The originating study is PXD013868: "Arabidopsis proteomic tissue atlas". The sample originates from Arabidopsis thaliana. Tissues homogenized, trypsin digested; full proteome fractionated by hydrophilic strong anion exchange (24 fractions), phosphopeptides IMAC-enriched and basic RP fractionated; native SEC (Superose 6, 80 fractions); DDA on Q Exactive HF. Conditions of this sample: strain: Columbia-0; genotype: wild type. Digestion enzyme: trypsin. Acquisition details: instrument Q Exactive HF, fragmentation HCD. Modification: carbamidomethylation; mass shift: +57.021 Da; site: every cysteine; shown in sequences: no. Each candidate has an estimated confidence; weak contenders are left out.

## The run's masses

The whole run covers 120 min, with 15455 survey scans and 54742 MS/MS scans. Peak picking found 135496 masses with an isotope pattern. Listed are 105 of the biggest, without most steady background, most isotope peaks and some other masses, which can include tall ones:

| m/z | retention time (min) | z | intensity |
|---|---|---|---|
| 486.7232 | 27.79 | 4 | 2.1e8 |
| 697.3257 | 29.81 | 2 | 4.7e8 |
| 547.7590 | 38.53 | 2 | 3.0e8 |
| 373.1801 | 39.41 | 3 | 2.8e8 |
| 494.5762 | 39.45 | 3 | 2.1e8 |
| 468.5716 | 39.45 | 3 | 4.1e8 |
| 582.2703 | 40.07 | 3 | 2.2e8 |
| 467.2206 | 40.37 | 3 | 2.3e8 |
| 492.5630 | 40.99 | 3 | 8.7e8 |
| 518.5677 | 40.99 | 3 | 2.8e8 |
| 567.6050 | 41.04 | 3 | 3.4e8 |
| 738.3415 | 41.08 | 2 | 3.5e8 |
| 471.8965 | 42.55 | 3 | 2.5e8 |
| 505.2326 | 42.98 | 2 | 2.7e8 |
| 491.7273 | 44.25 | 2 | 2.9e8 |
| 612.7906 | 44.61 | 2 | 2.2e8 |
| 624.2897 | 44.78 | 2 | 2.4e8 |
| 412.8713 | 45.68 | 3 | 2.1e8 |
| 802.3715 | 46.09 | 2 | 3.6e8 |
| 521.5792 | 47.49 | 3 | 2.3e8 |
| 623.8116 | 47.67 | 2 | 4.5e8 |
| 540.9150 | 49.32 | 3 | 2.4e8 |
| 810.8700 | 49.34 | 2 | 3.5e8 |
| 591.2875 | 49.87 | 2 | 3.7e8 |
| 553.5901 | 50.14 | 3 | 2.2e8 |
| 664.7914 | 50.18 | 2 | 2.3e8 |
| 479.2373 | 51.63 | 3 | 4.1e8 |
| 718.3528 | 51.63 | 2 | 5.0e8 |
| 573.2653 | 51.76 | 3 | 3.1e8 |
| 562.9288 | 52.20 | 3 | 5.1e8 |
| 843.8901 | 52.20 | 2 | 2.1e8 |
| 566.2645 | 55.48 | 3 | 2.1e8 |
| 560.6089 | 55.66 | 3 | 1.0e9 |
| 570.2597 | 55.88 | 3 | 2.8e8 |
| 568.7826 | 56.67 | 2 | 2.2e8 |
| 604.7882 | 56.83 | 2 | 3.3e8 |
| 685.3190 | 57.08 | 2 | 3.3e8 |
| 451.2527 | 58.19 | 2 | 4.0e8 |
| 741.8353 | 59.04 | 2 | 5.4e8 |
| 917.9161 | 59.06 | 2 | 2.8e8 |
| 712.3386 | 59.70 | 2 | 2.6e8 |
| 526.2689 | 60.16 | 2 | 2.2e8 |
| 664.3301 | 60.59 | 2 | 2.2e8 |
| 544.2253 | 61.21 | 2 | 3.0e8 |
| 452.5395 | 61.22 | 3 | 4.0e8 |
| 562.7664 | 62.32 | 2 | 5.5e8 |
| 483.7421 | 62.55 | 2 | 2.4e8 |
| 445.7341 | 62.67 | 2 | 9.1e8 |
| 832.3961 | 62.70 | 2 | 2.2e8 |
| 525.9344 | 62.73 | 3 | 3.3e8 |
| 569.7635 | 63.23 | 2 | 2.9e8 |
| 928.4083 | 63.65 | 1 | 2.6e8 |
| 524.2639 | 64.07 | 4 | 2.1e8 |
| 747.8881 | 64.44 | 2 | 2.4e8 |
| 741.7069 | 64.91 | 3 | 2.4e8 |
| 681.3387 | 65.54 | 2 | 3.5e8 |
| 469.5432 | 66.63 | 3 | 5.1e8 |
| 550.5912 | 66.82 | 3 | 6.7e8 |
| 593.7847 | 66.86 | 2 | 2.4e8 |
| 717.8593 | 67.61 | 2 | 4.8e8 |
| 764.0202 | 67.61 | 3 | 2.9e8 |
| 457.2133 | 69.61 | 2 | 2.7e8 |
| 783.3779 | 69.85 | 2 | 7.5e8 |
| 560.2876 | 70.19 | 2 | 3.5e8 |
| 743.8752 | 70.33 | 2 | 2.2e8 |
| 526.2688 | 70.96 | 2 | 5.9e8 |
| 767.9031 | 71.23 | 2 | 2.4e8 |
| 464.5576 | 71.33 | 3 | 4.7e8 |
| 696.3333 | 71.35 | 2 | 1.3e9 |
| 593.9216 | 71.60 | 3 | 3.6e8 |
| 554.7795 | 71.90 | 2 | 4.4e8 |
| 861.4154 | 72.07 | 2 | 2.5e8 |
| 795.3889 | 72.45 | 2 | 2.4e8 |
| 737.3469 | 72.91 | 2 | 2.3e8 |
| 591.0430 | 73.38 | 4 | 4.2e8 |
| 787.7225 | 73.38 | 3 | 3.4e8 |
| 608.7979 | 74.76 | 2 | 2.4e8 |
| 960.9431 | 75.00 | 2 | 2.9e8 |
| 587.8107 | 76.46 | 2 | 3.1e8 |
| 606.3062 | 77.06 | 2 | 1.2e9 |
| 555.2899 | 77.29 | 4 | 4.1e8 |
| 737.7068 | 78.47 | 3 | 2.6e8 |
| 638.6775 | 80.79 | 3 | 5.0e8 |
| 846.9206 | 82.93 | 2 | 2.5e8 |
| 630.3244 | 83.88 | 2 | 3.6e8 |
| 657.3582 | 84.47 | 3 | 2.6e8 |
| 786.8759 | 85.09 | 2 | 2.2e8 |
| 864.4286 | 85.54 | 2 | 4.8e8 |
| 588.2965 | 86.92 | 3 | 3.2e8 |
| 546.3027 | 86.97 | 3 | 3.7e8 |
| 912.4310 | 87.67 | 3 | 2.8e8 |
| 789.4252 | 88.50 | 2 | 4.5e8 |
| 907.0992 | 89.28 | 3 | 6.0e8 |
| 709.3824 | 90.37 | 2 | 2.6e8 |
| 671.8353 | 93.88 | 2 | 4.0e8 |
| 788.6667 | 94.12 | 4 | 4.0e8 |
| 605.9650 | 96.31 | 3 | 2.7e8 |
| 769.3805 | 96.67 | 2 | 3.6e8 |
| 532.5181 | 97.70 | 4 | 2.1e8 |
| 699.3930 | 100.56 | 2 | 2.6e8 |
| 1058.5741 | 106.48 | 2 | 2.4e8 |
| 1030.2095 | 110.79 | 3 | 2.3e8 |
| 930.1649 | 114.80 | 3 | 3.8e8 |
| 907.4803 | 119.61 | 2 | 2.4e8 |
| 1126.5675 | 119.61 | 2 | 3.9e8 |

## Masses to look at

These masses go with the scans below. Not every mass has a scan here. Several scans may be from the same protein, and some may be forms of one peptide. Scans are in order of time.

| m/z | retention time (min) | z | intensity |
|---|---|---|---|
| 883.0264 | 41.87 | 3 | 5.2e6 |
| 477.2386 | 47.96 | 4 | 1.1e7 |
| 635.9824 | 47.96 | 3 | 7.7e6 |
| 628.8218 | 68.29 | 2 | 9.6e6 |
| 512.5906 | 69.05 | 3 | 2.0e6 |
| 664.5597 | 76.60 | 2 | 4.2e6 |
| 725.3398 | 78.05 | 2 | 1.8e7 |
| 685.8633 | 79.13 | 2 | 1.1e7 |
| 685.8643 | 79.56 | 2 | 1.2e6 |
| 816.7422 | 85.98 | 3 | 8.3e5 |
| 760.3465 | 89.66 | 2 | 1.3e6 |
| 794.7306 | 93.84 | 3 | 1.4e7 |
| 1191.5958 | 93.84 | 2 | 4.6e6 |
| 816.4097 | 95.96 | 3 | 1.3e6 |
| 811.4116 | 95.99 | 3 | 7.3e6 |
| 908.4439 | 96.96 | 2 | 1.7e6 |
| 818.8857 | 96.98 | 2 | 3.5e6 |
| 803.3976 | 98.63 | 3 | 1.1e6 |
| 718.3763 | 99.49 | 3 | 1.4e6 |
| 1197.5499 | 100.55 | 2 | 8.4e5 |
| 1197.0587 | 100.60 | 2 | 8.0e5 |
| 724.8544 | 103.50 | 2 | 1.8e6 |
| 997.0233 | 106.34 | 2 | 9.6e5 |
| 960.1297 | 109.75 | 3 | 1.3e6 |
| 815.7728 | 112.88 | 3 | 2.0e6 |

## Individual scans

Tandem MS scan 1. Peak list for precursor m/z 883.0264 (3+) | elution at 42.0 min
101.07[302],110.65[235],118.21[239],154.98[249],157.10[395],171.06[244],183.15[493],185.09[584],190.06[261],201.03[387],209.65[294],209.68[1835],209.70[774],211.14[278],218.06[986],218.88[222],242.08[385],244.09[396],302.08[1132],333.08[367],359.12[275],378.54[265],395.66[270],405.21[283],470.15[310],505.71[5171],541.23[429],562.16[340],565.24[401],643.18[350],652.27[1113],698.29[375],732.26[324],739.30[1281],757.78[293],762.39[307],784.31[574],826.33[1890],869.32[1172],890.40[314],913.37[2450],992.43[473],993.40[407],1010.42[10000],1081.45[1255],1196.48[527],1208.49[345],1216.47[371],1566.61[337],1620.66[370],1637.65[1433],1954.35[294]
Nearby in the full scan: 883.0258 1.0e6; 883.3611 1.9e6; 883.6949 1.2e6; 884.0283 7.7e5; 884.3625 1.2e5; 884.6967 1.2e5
What each peak is:
m/z 405.21: y4
m/z 565.24: y5
m/z 652.27: y6
m/z 739.30: y7
m/z 826.33: y8
m/z 913.37: y9
m/z 1010.42: y10
m/z 505.71: y10 2+
m/z 1081.45: y11
m/z 541.23: y11 2+
m/z 1196.48: y12
m/z 218.06: b2
m/z 333.08: b3
m/z 562.16: b5
m/z 732.26: b7
m/z 869.32: b8
m/z 1208.49: b11
m/z 1566.61: b14
m/z 1637.65: b15
m/z 992.43: y10-H2O
m/z 993.40: y10-NH3
m/z 190.06: a2
m/z 157.10: int. PS-CO
m/z 183.15: int. PL-CO
m/z 185.09: int. PS
m/z 211.14: int. PL
m/z 244.09: int. DQ
m/z 359.12: int. DQD
m/z 698.29: int. PLEDQD
m/z 101.07: Q immonium
Putative peptide: GCDNDLGHPLEDQDAPSSSSCNGSK (confident, 99%)
Protein: RING-type domain-containing protein (AXX17_At3g29050, A0A178VJF6)

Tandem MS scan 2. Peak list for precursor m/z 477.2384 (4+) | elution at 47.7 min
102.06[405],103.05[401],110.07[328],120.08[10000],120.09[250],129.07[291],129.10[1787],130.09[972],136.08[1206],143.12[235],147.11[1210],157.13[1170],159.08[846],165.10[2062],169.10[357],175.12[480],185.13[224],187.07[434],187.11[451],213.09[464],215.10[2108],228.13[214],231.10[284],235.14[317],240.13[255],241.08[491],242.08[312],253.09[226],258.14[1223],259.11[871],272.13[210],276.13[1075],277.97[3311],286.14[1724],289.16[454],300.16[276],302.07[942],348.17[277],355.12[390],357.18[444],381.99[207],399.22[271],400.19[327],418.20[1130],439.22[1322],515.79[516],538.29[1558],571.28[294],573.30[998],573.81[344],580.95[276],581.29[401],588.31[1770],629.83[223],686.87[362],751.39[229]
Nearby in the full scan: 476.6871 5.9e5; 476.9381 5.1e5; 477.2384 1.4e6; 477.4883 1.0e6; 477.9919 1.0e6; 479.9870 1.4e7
What each peak is:
m/z 147.11: y1
m/z 439.22: y3
m/z 538.29: y4
m/z 515.79: y8 2+
m/z 573.30: y9 2+
m/z 686.87: y11 2+
m/z 751.39: y12 2+
m/z 276.13: b2
m/z 129.10: y1-H2O
m/z 130.09: y1-NH3
m/z 258.14: y2-H2O
m/z 259.11: b2-NH3
m/z 228.13: int. NL
m/z 253.09: int. DH
m/z 357.18: int. ENL
m/z 102.06: E immonium
m/z 110.07: H immonium
m/z 120.08: F immonium
m/z 136.08: Y immonium
Putative peptide: FQEENLDHNKIVYEK (confident, 99%)
Protein: Probable aldo-keto reductase 4 (At1g60710, Q93ZN2)

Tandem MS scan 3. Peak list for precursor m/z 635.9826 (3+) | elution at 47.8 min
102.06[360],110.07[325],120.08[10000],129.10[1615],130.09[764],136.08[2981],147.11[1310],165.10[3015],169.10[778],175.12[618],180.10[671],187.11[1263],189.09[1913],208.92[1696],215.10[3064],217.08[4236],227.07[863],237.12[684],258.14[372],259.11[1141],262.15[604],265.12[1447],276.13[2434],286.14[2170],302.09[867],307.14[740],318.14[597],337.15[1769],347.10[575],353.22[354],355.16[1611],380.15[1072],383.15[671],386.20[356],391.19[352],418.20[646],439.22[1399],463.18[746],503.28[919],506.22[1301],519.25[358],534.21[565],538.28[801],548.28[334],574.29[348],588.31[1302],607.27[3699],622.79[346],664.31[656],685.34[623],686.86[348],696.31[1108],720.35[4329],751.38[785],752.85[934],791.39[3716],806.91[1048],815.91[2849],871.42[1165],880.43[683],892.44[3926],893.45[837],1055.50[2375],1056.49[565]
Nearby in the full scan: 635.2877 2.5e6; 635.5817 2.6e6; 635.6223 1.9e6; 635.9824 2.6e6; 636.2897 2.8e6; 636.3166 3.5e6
The same neutral mass as scan 2, in a different charge state and at about the same time. The peaks in common include scan 2's b2, y1, y3, y4, y11 2+ and y12 2+.
What each peak is:
m/z 147.11: y1
m/z 439.22: y3
m/z 538.28: y4
m/z 686.86: y11 2+
m/z 751.38: y12 2+
m/z 276.13: b2
m/z 534.21: b4
m/z 815.91: b13 2+
m/z 880.43: b14 2+
m/z 129.10: y1-H2O
m/z 130.09: y1-NH3
m/z 258.14: y2-H2O
m/z 259.11: b2-NH3
m/z 806.91: b13-H2O 2+
m/z 871.42: b14-H2O 2+
m/z 506.22: a4
m/z 102.06: E immonium
m/z 110.07: H immonium
m/z 120.08: F immonium
m/z 136.08: Y immonium
Putative peptide: FQEENLDHNKIVYEK (confident, 99%)
Protein: Probable aldo-keto reductase 4 (At1g60710, Q93ZN2)

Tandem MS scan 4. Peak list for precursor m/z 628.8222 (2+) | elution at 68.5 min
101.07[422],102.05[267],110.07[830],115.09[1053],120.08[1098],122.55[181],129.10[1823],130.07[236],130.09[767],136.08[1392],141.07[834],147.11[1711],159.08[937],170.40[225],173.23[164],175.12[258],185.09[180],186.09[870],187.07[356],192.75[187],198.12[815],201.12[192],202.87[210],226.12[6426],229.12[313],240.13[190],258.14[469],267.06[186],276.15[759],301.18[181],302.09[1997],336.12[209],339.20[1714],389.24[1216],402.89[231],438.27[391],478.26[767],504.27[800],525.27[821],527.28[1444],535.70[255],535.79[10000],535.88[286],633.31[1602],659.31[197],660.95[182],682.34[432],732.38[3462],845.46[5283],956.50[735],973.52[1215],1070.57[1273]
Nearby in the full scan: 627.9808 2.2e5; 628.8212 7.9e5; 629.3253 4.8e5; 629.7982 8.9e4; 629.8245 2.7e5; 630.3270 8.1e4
What each peak is:
m/z 147.11: y1
m/z 276.15: y2
m/z 389.24: y3
m/z 504.27: y4
m/z 633.31: y5
m/z 732.38: y6
m/z 845.46: y7
m/z 973.52: y8
m/z 1070.57: y9
m/z 535.79: y9 2+
m/z 187.07: b2
m/z 525.27: b5
m/z 129.10: y1-H2O
m/z 130.09: y1-NH3
m/z 258.14: y2-H2O
m/z 956.50: y8-NH3
m/z 478.26: y8-H2O 2+
m/z 527.28: y9-NH3 2+
m/z 159.08: a2
m/z 198.12: int. PQ-CO
m/z 201.12: int. VE-CO
m/z 226.12: int. PQ
m/z 229.12: int. VE
m/z 339.20: int. PQL
m/z 438.27: int. PQLV
m/z 682.34: int. PQLVED
m/z 101.07: Q immonium
m/z 102.05: E immonium
Putative peptide: ADPQLVEDLEK (confident, 99%)
Protein: RING-type domain-containing protein (AXX17_At3g29050, A0A178VJF6)

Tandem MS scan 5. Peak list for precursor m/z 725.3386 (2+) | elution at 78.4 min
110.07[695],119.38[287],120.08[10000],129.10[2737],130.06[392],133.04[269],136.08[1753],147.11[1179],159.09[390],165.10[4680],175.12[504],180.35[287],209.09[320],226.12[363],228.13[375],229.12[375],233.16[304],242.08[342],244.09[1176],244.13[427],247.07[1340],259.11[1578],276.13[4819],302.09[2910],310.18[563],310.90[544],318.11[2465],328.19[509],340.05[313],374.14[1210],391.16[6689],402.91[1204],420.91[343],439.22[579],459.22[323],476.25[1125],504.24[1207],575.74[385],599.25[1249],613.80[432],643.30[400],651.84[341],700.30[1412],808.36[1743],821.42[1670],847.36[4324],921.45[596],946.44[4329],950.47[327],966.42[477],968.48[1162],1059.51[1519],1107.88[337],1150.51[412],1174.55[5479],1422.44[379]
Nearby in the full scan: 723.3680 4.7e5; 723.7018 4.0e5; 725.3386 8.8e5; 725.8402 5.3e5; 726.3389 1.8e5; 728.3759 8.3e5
What each peak is:
m/z 147.11: y1
m/z 310.18: y2
m/z 439.22: y3
m/z 599.25: y4
m/z 700.30: y5
m/z 847.36: y6
m/z 946.44: y7
m/z 1059.51: y8
m/z 1174.55: y9
m/z 276.13: b2
m/z 391.16: b3
m/z 504.24: b4
m/z 129.10: y1-H2O
m/z 259.11: b2-NH3
m/z 374.14: b3-NH3
m/z 476.25: a4
m/z 229.12: int. DI
m/z 244.09: int. QD
m/z 328.19: int. DIV
m/z 120.08: F immonium
m/z 133.04: C(cam) immonium
m/z 136.08: Y immonium
Putative peptide: FQDIVFTCEYK (confident, 99%)
Protein: DNA ligase 1 (LIG1, Q42572)

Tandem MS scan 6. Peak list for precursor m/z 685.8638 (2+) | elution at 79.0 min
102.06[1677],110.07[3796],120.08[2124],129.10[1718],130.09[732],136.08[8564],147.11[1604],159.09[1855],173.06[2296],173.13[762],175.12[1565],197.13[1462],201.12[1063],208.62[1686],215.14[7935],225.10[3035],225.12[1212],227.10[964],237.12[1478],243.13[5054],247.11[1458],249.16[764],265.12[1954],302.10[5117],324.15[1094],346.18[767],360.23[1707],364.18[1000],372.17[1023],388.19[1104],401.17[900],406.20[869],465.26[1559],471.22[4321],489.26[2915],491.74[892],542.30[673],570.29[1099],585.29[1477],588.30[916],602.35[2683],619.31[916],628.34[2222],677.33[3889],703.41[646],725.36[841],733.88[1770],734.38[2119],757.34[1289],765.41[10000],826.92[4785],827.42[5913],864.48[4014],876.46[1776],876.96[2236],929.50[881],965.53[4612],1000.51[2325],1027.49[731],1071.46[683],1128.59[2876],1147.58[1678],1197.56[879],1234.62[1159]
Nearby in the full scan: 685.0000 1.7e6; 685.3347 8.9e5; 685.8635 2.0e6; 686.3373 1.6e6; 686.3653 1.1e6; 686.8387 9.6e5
What each peak is:
m/z 147.11: y1
m/z 602.35: y5
m/z 765.41: y6
m/z 864.48: y7
m/z 965.53: y8
m/z 1128.59: y9
m/z 243.13: b2
m/z 406.20: b3
m/z 129.10: y1-H2O
m/z 130.09: y1-NH3
m/z 225.12: b2-H2O
m/z 388.19: b3-H2O
m/z 588.30: b5-H2O
m/z 102.06: a1
m/z 215.14: a2
m/z 173.13: int. TV-CO
m/z 201.12: int. TV
m/z 237.12: int. YT-CO
m/z 247.11: int. YT-H2O
m/z 265.12: int. YT
m/z 346.18: int. YTV-H2O
m/z 364.18: int. YTV
m/z 136.08: Y immonium
Putative peptide: ELYTVYIENVK (confident, 99%)
Protein: RING-type domain-containing protein (AXX17_At3g29050, A0A178VJF6)

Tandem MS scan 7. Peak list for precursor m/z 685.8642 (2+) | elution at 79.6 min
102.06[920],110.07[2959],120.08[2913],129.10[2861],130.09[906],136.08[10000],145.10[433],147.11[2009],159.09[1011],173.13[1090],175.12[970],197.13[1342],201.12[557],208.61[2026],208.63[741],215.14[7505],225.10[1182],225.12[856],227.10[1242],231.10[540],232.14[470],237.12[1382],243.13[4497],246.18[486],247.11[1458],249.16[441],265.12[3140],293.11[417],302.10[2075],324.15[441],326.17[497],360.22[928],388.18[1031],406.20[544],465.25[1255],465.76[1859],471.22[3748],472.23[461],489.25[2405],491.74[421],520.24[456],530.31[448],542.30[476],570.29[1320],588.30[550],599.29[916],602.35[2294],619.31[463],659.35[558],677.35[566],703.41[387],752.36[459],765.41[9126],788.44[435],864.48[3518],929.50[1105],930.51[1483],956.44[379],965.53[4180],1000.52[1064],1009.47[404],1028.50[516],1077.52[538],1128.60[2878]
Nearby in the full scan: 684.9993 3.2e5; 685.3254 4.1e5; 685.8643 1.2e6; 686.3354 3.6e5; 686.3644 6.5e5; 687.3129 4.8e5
Same precursor as scan 6. Recurring here: that scan's b2, b3, y1, y5, y6, y7, y8 and y9.
What each peak is:
m/z 147.11: y1
m/z 246.18: y2
m/z 360.22: y3
m/z 602.35: y5
m/z 765.41: y6
m/z 864.48: y7
m/z 965.53: y8
m/z 1128.60: y9
m/z 243.13: b2
m/z 406.20: b3
m/z 129.10: y1-H2O
m/z 130.09: y1-NH3
m/z 225.12: b2-H2O
m/z 388.18: b3-H2O
m/z 588.30: b5-H2O
m/z 102.06: a1
m/z 215.14: a2
m/z 677.35: precursor-NH3 2+
m/z 173.13: int. TV-CO
m/z 201.12: int. TV
m/z 237.12: int. YT-CO
m/z 247.11: int. YT-H2O
m/z 265.12: int. YT
m/z 520.24: int. YIEN
m/z 136.08: Y immonium
Putative peptide: ELYTVYIENVK (confident, 99%)
Protein: RING-type domain-containing protein (AXX17_At3g29050, A0A178VJF6)

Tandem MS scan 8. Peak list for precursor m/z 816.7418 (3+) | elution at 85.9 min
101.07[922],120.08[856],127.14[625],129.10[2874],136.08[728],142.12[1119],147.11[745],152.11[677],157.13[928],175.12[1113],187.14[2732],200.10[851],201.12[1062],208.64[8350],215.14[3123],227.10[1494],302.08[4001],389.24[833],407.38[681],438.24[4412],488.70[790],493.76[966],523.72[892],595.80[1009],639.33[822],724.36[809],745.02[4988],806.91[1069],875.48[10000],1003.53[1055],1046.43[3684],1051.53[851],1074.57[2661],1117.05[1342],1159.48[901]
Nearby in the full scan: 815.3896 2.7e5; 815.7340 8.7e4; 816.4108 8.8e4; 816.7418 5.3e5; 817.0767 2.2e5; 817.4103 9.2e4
What each peak is:
m/z 175.12: y1
m/z 875.48: y8
m/z 438.24: y8 2+
m/z 1003.53: y9
m/z 1074.57: y10
m/z 1117.05: y20 2+
m/z 215.14: b2
m/z 493.76: y9-NH3 2+
m/z 187.14: a2
m/z 200.10: int. AQ
m/z 227.10: int. PE
m/z 101.07: Q immonium
m/z 120.08: F immonium
Putative peptide: LTPEEM(+15.99)TELEAIAQPGFVKGDR selected as M+1 (tentative, 60%); alternatively something unlisted (tentative, 40%)
Protein: Probable aldo-keto reductase 4 (At1g60710, Q93ZN2), if the peptide is right

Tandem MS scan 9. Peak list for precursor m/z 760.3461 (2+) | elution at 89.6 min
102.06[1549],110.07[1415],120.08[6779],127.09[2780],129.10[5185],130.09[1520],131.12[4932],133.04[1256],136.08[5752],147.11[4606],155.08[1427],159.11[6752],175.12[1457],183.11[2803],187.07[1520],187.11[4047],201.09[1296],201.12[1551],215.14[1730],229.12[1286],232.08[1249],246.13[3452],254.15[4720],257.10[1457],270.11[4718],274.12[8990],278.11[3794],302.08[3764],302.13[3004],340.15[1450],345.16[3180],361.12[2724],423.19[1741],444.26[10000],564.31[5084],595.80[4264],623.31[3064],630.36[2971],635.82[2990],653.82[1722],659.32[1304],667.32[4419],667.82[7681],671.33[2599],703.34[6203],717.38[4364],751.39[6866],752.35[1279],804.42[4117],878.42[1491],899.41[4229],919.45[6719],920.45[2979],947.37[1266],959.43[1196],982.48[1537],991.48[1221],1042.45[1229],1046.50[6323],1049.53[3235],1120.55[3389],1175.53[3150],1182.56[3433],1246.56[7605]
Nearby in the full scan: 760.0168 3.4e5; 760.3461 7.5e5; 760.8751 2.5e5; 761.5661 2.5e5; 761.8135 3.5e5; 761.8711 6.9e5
What each peak is:
m/z 147.11: y1
m/z 423.19: y3
m/z 623.31: y5
m/z 752.35: y6
m/z 899.41: y7
m/z 1046.50: y8
m/z 1175.53: y9
m/z 1246.56: y10
m/z 274.12: b2
m/z 345.16: b3
m/z 129.10: y1-H2O
m/z 130.09: y1-NH3
m/z 982.48: y8-CH4SO
m/z 1182.56: y10-CH4SO
m/z 246.13: a2
m/z 361.12: int. CAE
m/z 102.06: E immonium
m/z 120.08: F immonium
m/z 133.04: C(cam) immonium
Putative peptide: LCAEFFESLM(+15.99)EK (confident, 99%)
Protein: Uncharacterized protein At2g18900 (At2g18900, O64620)

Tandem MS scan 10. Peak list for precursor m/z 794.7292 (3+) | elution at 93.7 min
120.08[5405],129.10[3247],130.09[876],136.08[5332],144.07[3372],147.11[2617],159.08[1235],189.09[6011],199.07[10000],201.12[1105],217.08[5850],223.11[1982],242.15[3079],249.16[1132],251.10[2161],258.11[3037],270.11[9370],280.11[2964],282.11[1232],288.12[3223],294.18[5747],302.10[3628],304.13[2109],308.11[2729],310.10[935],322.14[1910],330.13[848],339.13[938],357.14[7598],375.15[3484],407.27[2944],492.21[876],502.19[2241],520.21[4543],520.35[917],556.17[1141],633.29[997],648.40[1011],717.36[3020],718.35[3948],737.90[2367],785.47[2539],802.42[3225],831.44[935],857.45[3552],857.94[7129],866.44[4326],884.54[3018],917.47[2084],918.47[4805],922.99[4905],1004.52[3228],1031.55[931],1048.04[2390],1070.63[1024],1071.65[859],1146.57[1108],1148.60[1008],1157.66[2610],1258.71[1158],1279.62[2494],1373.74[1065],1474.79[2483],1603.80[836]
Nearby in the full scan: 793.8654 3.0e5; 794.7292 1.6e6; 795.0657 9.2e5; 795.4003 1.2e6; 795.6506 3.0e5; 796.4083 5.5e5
What each peak is:
m/z 147.11: y1
m/z 294.18: y2
m/z 407.27: y3
m/z 520.35: y4
m/z 648.40: y5
m/z 785.47: y6
m/z 884.54: y7
m/z 1070.63: y9
m/z 1157.66: y10
m/z 1258.71: y11
m/z 1373.74: y12
m/z 1474.79: y13
m/z 737.90: y13 2+
m/z 802.42: y14 2+
m/z 866.44: y15 2+
m/z 922.99: y16 2+
m/z 1004.52: y17 2+
m/z 1048.04: y18 2+
m/z 217.08: b2
m/z 288.12: b3
m/z 375.15: b4
m/z 129.10: y1-H2O
m/z 130.09: y1-NH3
m/z 857.45: y15-H2O 2+
m/z 857.94: y15-NH3 2+
m/z 199.07: b2-H2O
m/z 270.11: b3-H2O
m/z 357.14: b4-H2O
m/z 520.21: b5-H2O
m/z 633.29: b6-H2O
m/z 189.09: a2
m/z 159.08: int. AS
m/z 223.11: int. SY-CO
m/z 242.15: int. LQ
m/z 251.10: int. SY
m/z 258.11: int. QE
m/z 304.13: int. ASY-H2O
m/z 322.14: int. ASY
m/z 120.08: F immonium
m/z 136.08: Y immonium
Putative peptide: DTASYLQETDTSSVVHQIIFK (confident, 99%)
Protein: UDP-glycosyltransferase 86A2 (UGT86A2, Q9ZUV0)

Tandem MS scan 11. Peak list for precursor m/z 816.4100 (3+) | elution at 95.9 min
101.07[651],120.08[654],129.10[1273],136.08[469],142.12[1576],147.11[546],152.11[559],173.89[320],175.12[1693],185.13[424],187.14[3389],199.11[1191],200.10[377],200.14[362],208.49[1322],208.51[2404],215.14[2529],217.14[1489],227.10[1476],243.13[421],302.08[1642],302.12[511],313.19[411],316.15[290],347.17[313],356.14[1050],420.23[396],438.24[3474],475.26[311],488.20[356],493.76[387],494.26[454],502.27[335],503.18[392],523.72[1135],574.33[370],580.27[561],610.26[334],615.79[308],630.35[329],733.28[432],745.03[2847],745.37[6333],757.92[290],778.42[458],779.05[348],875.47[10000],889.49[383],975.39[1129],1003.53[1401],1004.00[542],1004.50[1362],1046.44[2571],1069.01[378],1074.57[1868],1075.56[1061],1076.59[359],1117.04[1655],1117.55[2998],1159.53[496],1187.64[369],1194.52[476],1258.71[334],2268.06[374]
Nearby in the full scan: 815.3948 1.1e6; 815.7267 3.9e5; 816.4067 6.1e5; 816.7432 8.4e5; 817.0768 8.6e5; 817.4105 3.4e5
What each peak is:
m/z 175.12: y1
m/z 347.17: y3
m/z 475.26: y4
m/z 574.33: y5
m/z 778.42: y7
m/z 875.47: y8
m/z 438.24: y8 2+
m/z 1003.53: y9
m/z 502.27: y9 2+
m/z 1074.57: y10
m/z 1187.64: y11
m/z 1258.71: y12
m/z 1004.00: y18 2+
m/z 1117.04: y20 2+
m/z 745.03: y20 3+
m/z 215.14: b2
m/z 493.76: y9-NH3 2+
m/z 187.14: a2
m/z 185.13: int. AI
m/z 199.11: int. TP
m/z 200.10: int. AQ
m/z 227.10: int. PE
m/z 243.13: int. EL
m/z 313.19: int. IAQ
m/z 356.14: int. PEE
m/z 503.18: int. PEEM(+15.99)
m/z 101.07: Q immonium
m/z 120.08: F immonium
m/z 494.26: y9-NH3 2+ isotope
m/z 745.37: y20 3+ isotope
m/z 1117.55: y20 2+ isotope
Putative peptide: LTPEEM(+15.99)TELEAIAQPGFVKGDR (confident, 99%)
Protein: Probable aldo-keto reductase 4 (At1g60710, Q93ZN2)

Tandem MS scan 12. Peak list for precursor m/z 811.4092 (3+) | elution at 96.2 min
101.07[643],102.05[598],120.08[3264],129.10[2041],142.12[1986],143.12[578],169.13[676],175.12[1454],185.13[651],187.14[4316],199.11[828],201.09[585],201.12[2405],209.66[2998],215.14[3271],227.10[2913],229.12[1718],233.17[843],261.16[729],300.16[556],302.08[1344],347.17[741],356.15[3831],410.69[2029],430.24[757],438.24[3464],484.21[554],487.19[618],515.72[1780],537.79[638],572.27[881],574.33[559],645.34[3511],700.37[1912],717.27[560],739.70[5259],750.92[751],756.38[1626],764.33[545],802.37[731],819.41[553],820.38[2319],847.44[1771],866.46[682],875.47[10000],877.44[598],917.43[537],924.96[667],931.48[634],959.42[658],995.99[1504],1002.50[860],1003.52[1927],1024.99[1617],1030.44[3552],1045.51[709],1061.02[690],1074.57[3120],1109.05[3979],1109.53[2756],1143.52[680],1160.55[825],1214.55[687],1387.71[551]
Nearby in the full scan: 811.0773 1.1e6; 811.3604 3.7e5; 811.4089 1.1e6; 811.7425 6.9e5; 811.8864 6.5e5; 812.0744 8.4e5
What each peak is:
m/z 175.12: y1
m/z 347.17: y3
m/z 574.33: y5
m/z 875.47: y8
m/z 438.24: y8 2+
m/z 1003.52: y9
m/z 1074.57: y10
m/z 537.79: y10 2+
m/z 750.92: y14 2+
m/z 931.48: y17 2+
m/z 995.99: y18 2+
m/z 1109.05: y20 2+
m/z 739.70: y20 3+
m/z 215.14: b2
m/z 802.37: b7
m/z 187.14: a2
m/z 356.15: int. PEE
m/z 487.19: int. PEEM
m/z 717.27: int. PEEMTE
m/z 101.07: Q immonium
m/z 102.05: E immonium
m/z 120.08: F immonium
Putative peptide: LTPEEMTELEAIAQPGFVKGDR selected as M+1 (confident, 99%)
Protein: Probable aldo-keto reductase 4 (At1g60710, Q93ZN2)

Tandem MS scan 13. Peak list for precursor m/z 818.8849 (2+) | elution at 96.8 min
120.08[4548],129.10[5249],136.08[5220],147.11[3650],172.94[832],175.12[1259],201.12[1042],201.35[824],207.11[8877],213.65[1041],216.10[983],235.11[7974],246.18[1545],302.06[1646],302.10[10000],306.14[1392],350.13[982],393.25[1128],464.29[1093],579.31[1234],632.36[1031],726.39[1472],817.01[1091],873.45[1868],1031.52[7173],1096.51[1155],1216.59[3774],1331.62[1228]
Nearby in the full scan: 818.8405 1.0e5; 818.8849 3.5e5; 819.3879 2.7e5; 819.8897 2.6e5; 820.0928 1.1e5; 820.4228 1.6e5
What each peak is:
m/z 147.11: y1
m/z 246.18: y2
m/z 393.25: y3
m/z 464.29: y4
m/z 579.31: y5
m/z 726.39: y6
m/z 873.45: y7
m/z 1031.52: y9
m/z 1216.59: y11
m/z 1331.62: y12
m/z 235.11: b2
m/z 306.14: b3
m/z 129.10: y1-H2O
m/z 207.11: a2
m/z 350.13: int. YAD
m/z 120.08: F immonium
m/z 136.08: Y immonium
Putative peptide: AYADGQGTFFDAFVK (confident, 99%)
Protein: Peroxidase (AN1_LOCUS17468, A0A654FMG3)

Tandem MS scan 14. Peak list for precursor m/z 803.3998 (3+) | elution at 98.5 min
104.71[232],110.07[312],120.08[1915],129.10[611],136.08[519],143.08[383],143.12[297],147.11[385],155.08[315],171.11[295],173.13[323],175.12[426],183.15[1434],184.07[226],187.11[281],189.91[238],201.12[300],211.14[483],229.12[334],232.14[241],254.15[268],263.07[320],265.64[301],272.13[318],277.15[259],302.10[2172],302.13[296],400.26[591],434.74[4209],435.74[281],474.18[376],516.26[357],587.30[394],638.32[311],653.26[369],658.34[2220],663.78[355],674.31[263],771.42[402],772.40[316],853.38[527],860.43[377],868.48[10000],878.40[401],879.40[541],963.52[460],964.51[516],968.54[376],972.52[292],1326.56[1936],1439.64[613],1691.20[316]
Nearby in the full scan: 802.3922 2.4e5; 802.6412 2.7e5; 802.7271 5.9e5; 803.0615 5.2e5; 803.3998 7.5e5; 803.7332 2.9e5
What each peak is:
m/z 175.12: y1
m/z 232.14: y2
m/z 516.26: y4
m/z 587.30: y5
m/z 658.34: y6
m/z 771.42: y7
m/z 868.48: y8
m/z 434.74: y8 2+
m/z 653.26: b5
m/z 853.38: b7
m/z 1326.56: b12
m/z 663.78: b12 2+
m/z 1439.64: b13
m/z 143.08: int. AA
m/z 143.12: int. IG-CO
m/z 171.11: int. IG
m/z 173.13: int. SI-CO
m/z 183.15: int. PI-CO
m/z 187.11: int. SV
m/z 201.12: int. SI
m/z 211.14: int. PI
m/z 229.12: int. DL
m/z 302.13: int. DSV
m/z 110.07: H immonium
m/z 120.08: F immonium
m/z 136.08: Y immonium
Putative peptide: KDYMDSIGDSVDLVPIAAFHGR selected as M+2 (confident, 99%)
Protein: DNA ligase 1 (LIG1, Q42572)

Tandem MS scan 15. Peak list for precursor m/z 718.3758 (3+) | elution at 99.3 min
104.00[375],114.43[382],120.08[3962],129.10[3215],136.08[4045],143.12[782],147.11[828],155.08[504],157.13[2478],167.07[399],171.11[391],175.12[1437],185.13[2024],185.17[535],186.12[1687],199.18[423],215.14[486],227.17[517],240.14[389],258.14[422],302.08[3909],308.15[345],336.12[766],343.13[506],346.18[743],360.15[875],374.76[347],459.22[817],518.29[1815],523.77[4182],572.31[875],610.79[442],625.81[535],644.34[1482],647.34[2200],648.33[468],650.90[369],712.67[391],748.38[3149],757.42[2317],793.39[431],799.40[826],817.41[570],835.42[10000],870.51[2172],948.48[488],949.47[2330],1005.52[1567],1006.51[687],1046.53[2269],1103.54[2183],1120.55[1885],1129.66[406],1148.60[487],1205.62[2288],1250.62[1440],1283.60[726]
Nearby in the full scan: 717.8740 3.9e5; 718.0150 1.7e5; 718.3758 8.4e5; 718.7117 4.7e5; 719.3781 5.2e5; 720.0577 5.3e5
What each peak is:
m/z 175.12: y1
m/z 518.29: y4
m/z 647.34: y5
m/z 748.38: y6
m/z 835.42: y7
m/z 1005.52: y9
m/z 1120.55: y10
m/z 1283.60: y11
m/z 186.12: b2
m/z 644.34: b6
m/z 757.42: b7
m/z 870.51: b8
m/z 1148.60: b10
m/z 1205.62: b11
m/z 817.41: y7-H2O
m/z 143.12: int. GI-CO
m/z 171.11: int. GI
m/z 199.18: int. II-CO
m/z 215.14: int. TL
m/z 227.17: int. II
m/z 240.14: int. GIS-H2O
m/z 258.14: int. GIS
m/z 336.12: int. YDG
m/z 360.15: int. PFD
m/z 459.22: int. PFDV
m/z 572.31: int. PFDVI
m/z 120.08: F immonium
m/z 136.08: Y immonium
Putative peptide: GKPFDVIIYDGISTEETLR (confident, 99%)
Protein: ATPase GET3D, chloroplastic (GET3D, Q6DYE4)

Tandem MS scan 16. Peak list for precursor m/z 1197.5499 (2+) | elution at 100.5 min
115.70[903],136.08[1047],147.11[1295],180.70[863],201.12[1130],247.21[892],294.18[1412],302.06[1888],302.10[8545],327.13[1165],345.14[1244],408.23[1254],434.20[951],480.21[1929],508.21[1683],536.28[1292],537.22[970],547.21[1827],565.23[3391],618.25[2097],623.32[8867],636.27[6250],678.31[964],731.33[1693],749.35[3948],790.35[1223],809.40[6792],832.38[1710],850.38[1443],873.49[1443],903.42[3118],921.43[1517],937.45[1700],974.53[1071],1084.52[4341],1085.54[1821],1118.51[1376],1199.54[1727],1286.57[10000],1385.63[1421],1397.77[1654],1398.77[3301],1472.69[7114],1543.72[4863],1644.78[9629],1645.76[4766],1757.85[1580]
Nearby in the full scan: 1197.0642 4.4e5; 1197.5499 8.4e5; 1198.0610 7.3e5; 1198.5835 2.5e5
What each peak is:
m/z 147.11: y1
m/z 294.18: y2
m/z 408.23: y3
m/z 536.28: y4
m/z 623.32: y5
m/z 809.40: y6
m/z 937.45: y7
m/z 1084.52: y8
m/z 1199.54: y9
m/z 1286.57: y10
m/z 1385.63: y11
m/z 1472.69: y12
m/z 1543.72: y13
m/z 1644.78: y14
m/z 1757.85: y15
m/z 345.14: b4
m/z 508.21: b5
m/z 565.23: b6
m/z 636.27: b7
m/z 749.35: b8
m/z 850.38: b9
m/z 921.43: b10
m/z 327.13: b4-H2O
m/z 547.21: b6-H2O
m/z 618.25: b7-H2O
m/z 731.33: b8-H2O
m/z 832.38: b9-H2O
m/z 903.42: b10-H2O
m/z 480.21: a5
m/z 136.08: Y immonium
Putative peptide: AASDYGALTASVSDFQWSQNFK selected as M+1 (confident, 99%)
Protein: AUGMIN subunit 2 (AUG2, O48767)

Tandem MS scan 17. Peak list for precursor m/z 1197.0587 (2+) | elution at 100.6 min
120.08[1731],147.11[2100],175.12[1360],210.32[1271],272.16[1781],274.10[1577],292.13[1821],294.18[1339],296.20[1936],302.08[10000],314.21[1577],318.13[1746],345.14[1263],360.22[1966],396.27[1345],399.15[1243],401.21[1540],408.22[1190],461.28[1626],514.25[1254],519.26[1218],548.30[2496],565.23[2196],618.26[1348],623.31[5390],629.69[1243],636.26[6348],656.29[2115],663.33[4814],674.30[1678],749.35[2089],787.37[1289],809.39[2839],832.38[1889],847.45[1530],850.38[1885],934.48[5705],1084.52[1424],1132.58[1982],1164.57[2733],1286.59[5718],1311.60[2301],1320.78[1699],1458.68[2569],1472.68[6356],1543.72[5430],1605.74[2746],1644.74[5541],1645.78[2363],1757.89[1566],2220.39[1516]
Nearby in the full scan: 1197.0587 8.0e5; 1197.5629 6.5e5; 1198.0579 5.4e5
What each peak is:
m/z 147.11: y1
m/z 294.18: y2
m/z 408.22: y3
m/z 623.31: y5
m/z 809.39: y6
m/z 1084.52: y8
m/z 1286.59: y10
m/z 1472.68: y12
m/z 1543.72: y13
m/z 1644.74: y14
m/z 345.14: b4
m/z 565.23: b6
m/z 636.26: b7
m/z 749.35: b8
m/z 519.26: y4-NH3
m/z 618.26: b7-H2O
m/z 832.38: b9-H2O
m/z 274.10: int. ASD
m/z 292.13: int. YGA
m/z 120.08: F immonium
Putative peptide: AASDYGALTASVSDFQWSQNFK (confident, 99%)
Protein: AUGMIN subunit 2 (AUG2, O48767)

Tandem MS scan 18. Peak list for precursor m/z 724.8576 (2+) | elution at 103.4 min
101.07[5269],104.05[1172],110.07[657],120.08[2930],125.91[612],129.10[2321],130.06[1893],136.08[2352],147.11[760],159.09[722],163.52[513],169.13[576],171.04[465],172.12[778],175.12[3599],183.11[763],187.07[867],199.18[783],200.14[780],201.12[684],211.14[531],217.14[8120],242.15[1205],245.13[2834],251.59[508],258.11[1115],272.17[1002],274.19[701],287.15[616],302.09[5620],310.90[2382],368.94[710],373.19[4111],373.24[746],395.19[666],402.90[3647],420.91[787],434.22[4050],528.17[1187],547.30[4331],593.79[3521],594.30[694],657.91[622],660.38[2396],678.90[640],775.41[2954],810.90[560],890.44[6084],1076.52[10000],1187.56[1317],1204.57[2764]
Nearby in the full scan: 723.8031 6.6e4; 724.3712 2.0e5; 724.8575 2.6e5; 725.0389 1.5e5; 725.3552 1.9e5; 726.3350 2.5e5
What each peak is:
m/z 175.12: y1
m/z 274.19: y2
m/z 434.22: y3
m/z 547.30: y4
m/z 660.38: y5
m/z 775.41: y6
m/z 890.44: y7
m/z 1076.52: y8
m/z 1204.57: y9
m/z 245.13: b2
m/z 373.19: b3
m/z 1187.56: y9-NH3
m/z 593.79: y9-H2O 2+
m/z 217.14: a2
m/z 242.15: int. LQ
m/z 101.07: Q immonium
m/z 104.05: M immonium
m/z 159.09: W immonium
Putative peptide: MLQWDDIICVR (confident, 99%)
Protein: RING-type domain-containing protein (AXX17_At3g29050, A0A178VJF6)

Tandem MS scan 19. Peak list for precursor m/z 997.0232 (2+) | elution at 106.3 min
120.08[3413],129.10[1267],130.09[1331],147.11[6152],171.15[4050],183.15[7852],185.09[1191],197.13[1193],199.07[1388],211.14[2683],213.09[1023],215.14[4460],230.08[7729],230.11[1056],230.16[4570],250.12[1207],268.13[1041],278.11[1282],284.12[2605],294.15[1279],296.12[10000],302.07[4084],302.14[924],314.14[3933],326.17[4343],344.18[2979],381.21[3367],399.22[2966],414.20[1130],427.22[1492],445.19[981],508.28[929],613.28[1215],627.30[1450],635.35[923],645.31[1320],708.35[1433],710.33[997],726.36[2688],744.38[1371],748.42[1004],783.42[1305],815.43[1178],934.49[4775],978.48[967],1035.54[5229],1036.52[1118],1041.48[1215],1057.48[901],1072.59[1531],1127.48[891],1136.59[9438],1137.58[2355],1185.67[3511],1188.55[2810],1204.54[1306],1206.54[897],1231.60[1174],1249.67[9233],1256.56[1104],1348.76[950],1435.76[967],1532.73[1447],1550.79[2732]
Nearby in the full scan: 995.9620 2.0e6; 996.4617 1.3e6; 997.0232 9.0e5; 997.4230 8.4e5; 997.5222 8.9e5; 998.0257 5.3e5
What each peak is:
m/z 147.11: y1
m/z 635.35: y5
m/z 748.42: y6
m/z 934.49: y8
m/z 1035.54: y9
m/z 1136.59: y10
m/z 1249.67: y11
m/z 1348.76: y12
m/z 1435.76: y13
m/z 1550.79: y14
m/z 215.14: b2
m/z 344.18: b3
m/z 645.31: b6
m/z 744.38: b7
m/z 129.10: y1-H2O
m/z 130.09: y1-NH3
m/z 1072.59: y10-CH4SO
m/z 1185.67: y11-CH4SO
m/z 197.13: b2-H2O
m/z 326.17: b3-H2O
m/z 627.30: b6-H2O
m/z 726.36: b7-H2O
m/z 284.12: int. VDS-H2O
m/z 302.14: int. VDS
m/z 445.19: int. TEVD
Putative peptide: LTEVDSVLTTGEIM(+15.99)DLIK (confident, 99%)
Protein: Protein NAR1 (NAR1, Q94CL6)

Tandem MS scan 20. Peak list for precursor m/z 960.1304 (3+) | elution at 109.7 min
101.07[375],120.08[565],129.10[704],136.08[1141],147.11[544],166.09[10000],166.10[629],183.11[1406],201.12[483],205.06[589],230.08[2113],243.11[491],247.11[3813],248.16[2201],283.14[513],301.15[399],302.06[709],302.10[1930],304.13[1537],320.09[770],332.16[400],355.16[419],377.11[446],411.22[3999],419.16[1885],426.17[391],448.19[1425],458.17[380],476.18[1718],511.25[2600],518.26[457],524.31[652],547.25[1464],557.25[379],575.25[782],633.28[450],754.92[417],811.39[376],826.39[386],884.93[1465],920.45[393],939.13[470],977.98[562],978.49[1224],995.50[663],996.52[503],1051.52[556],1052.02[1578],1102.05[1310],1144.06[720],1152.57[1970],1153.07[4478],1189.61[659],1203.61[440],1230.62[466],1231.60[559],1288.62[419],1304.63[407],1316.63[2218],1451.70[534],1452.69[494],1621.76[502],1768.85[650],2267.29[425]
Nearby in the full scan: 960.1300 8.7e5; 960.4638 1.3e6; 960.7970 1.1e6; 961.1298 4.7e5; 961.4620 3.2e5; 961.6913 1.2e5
What each peak is:
m/z 147.11: y1
m/z 248.16: y2
m/z 411.22: y3
m/z 524.31: y4
m/z 995.50: y10
m/z 1189.61: y12
m/z 1304.63: y13
m/z 1451.70: y14
m/z 811.39: y16 2+
m/z 1768.85: y17
m/z 884.93: y17 2+
m/z 977.98: y19 2+
m/z 1051.52: y20 2+
m/z 1102.05: y21 2+
m/z 1152.57: y22 2+
m/z 1230.62: y24 2+
m/z 1316.63: y26 2+
m/z 247.11: b2
m/z 304.13: b3
m/z 419.16: b4
m/z 476.18: b5
m/z 575.25: b6
m/z 129.10: y1-H2O
m/z 978.49: y10-NH3
m/z 1144.06: y22-NH3 2+
m/z 183.11: b2-CH4SO
m/z 458.17: b5-H2O
m/z 511.25: b6-CH4SO
m/z 557.25: b6-H2O
m/z 448.19: a5
m/z 547.25: a6
m/z 201.12: int. VT
m/z 205.06: int. M(+15.99)G
m/z 301.15: int. SAAA
m/z 320.09: int. M(+15.99)GD
m/z 377.11: int. M(+15.99)GDG
m/z 120.08: F immonium
m/z 136.08: Y immonium
m/z 1153.07: y22 2+ isotope
Putative peptide: VM(+15.99)GDGVTTFSVFGLFDGHNGSAAAIYTK (confident, 99%)
Protein: Probable protein phosphatase 2C 12 (At1g47380, Q9FX08)

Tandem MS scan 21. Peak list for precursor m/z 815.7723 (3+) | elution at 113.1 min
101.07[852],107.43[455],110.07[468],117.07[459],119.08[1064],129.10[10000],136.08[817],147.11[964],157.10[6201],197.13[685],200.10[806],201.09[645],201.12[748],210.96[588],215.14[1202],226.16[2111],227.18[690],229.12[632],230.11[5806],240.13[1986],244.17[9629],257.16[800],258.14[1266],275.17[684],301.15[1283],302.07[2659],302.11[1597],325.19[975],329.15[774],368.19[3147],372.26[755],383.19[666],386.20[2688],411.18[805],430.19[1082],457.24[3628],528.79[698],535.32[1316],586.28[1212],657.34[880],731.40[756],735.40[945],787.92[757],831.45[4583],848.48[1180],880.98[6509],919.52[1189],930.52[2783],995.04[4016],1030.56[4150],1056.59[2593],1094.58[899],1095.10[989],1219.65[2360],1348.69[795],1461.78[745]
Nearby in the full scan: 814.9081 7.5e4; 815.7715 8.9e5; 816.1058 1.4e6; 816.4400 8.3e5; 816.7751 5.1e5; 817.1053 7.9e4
What each peak is:
m/z 147.11: y1
m/z 244.17: y2
m/z 372.26: y3
m/z 535.32: y4
m/z 735.40: y6
m/z 848.48: y7
m/z 919.52: y8
m/z 1056.59: y9
m/z 528.79: y9 2+
m/z 1219.65: y10
m/z 1348.69: y11
m/z 1461.78: y12
m/z 831.45: y14 2+
m/z 880.98: y15 2+
m/z 930.52: y16 2+
m/z 995.04: y17 2+
m/z 1030.56: y18 2+
m/z 1094.58: y19 2+
m/z 157.10: b1
m/z 258.14: b2
m/z 386.20: b3
m/z 457.24: b4
m/z 586.28: b5
m/z 226.16: y2-H2O
m/z 240.13: b2-H2O
m/z 368.19: b3-H2O
m/z 129.10: a1
m/z 200.10: int. QA
m/z 201.09: int. AE
m/z 201.12: int. SL
m/z 227.18: int. LL
m/z 229.12: int. EV
m/z 230.11: int. TQ
m/z 301.15: int. TQA
m/z 329.15: int. QAE
m/z 430.19: int. TQAE
m/z 101.07: Q immonium
m/z 110.07: H immonium
m/z 136.08: Y immonium
Putative peptide: (+43.01)-LTQAEVVSLLEYHALAEYKPK (fairly confident, 90%)
Protein: Fasciclin-like arabinogalactan protein 10 (FLA10, Q9LZX4) (or a close relative)

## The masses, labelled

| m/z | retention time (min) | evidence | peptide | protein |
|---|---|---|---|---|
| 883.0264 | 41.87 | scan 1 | GCDNDLGHPLEDQDAPSSSSCNGSK | RING-type domain-containing protein (A0A178VJF6) |
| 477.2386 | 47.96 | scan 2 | FQEENLDHNKIVYEK | At1g60710 |
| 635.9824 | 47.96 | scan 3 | FQEENLDHNKIVYEK | At1g60710 |
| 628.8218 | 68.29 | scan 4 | ADPQLVEDLEK | RING-type domain-containing protein (A0A178VJF6) |
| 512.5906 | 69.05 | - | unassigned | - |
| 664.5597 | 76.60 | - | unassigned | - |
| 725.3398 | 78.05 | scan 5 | FQDIVFTCEYK | LIG1 |
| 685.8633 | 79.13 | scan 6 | ELYTVYIENVK | RING-type domain-containing protein (A0A178VJF6) |
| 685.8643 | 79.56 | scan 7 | ELYTVYIENVK | RING-type domain-containing protein (A0A178VJF6) |
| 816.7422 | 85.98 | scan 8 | LTPEEM(+15.99)TELEAIAQPGFVKGDR selected as M+1 (uncertain) | At1g60710, if the peptide is right |
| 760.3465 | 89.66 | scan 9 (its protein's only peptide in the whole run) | LCAEFFESLM(+15.99)EK | Uncharacterized protein At2g18900 (O64620) (rests on one peptide) |
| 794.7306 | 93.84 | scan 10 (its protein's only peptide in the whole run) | DTASYLQETDTSSVVHQIIFK | UGT86A2 (rests on one peptide) |
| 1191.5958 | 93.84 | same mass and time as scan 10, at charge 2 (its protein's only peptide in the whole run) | DTASYLQETDTSSVVHQIIFK | UGT86A2 (rests on one peptide) |
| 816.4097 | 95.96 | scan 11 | LTPEEM(+15.99)TELEAIAQPGFVKGDR | At1g60710 |
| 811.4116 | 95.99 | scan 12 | LTPEEMTELEAIAQPGFVKGDR selected as M+1 | At1g60710 |
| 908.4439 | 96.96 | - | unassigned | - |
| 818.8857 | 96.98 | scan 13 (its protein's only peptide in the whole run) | AYADGQGTFFDAFVK | Peroxidase (A0A654FMG3) (rests on one peptide) |
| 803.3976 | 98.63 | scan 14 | KDYMDSIGDSVDLVPIAAFHGR selected as M+2 | LIG1 |
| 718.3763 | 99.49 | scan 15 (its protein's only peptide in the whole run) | GKPFDVIIYDGISTEETLR | GET3D (rests on one peptide) |
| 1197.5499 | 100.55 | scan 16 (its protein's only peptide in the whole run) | AASDYGALTASVSDFQWSQNFK selected as M+1 | AUG2 (rests on one peptide) |
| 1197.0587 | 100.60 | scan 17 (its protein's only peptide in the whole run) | AASDYGALTASVSDFQWSQNFK | AUG2 (rests on one peptide) |
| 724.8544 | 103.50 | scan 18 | MLQWDDIICVR | RING-type domain-containing protein (A0A178VJF6) |
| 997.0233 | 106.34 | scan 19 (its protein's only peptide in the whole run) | LTEVDSVLTTGEIM(+15.99)DLIK | NAR1 (rests on one peptide) |
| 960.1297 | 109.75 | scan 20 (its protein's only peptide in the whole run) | VM(+15.99)GDGVTTFSVFGLFDGHNGSAAAIYTK | At1g47380 (rests on one peptide) |
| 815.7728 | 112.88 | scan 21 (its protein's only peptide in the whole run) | (+43.01)-LTQAEVVSLLEYHALAEYKPK | FLA10 (or a close relative) (rests on one peptide) |

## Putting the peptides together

- Scans 1, 4, 6, 7 and 18: 4 peptides of RING-type domain-containing protein (AXX17_At3g29050, A0A178VJF6). These scans cover residues 228-238, 301-311, 381-391 and 481-505 of its 772 residues.
- Scans 2, 3, 11 and 12: 2 peptides of Probable aldo-keto reductase 4 (At1g60710, Q93ZN2). These scans cover residues 238-252 and 302-323 of its 345 residues. Scan 8 may belong here too.
- Scans 5 and 14: 2 peptides of DNA ligase 1 (LIG1, Q42572). These scans cover residues 434-444 and 623-644 of its 790 residues.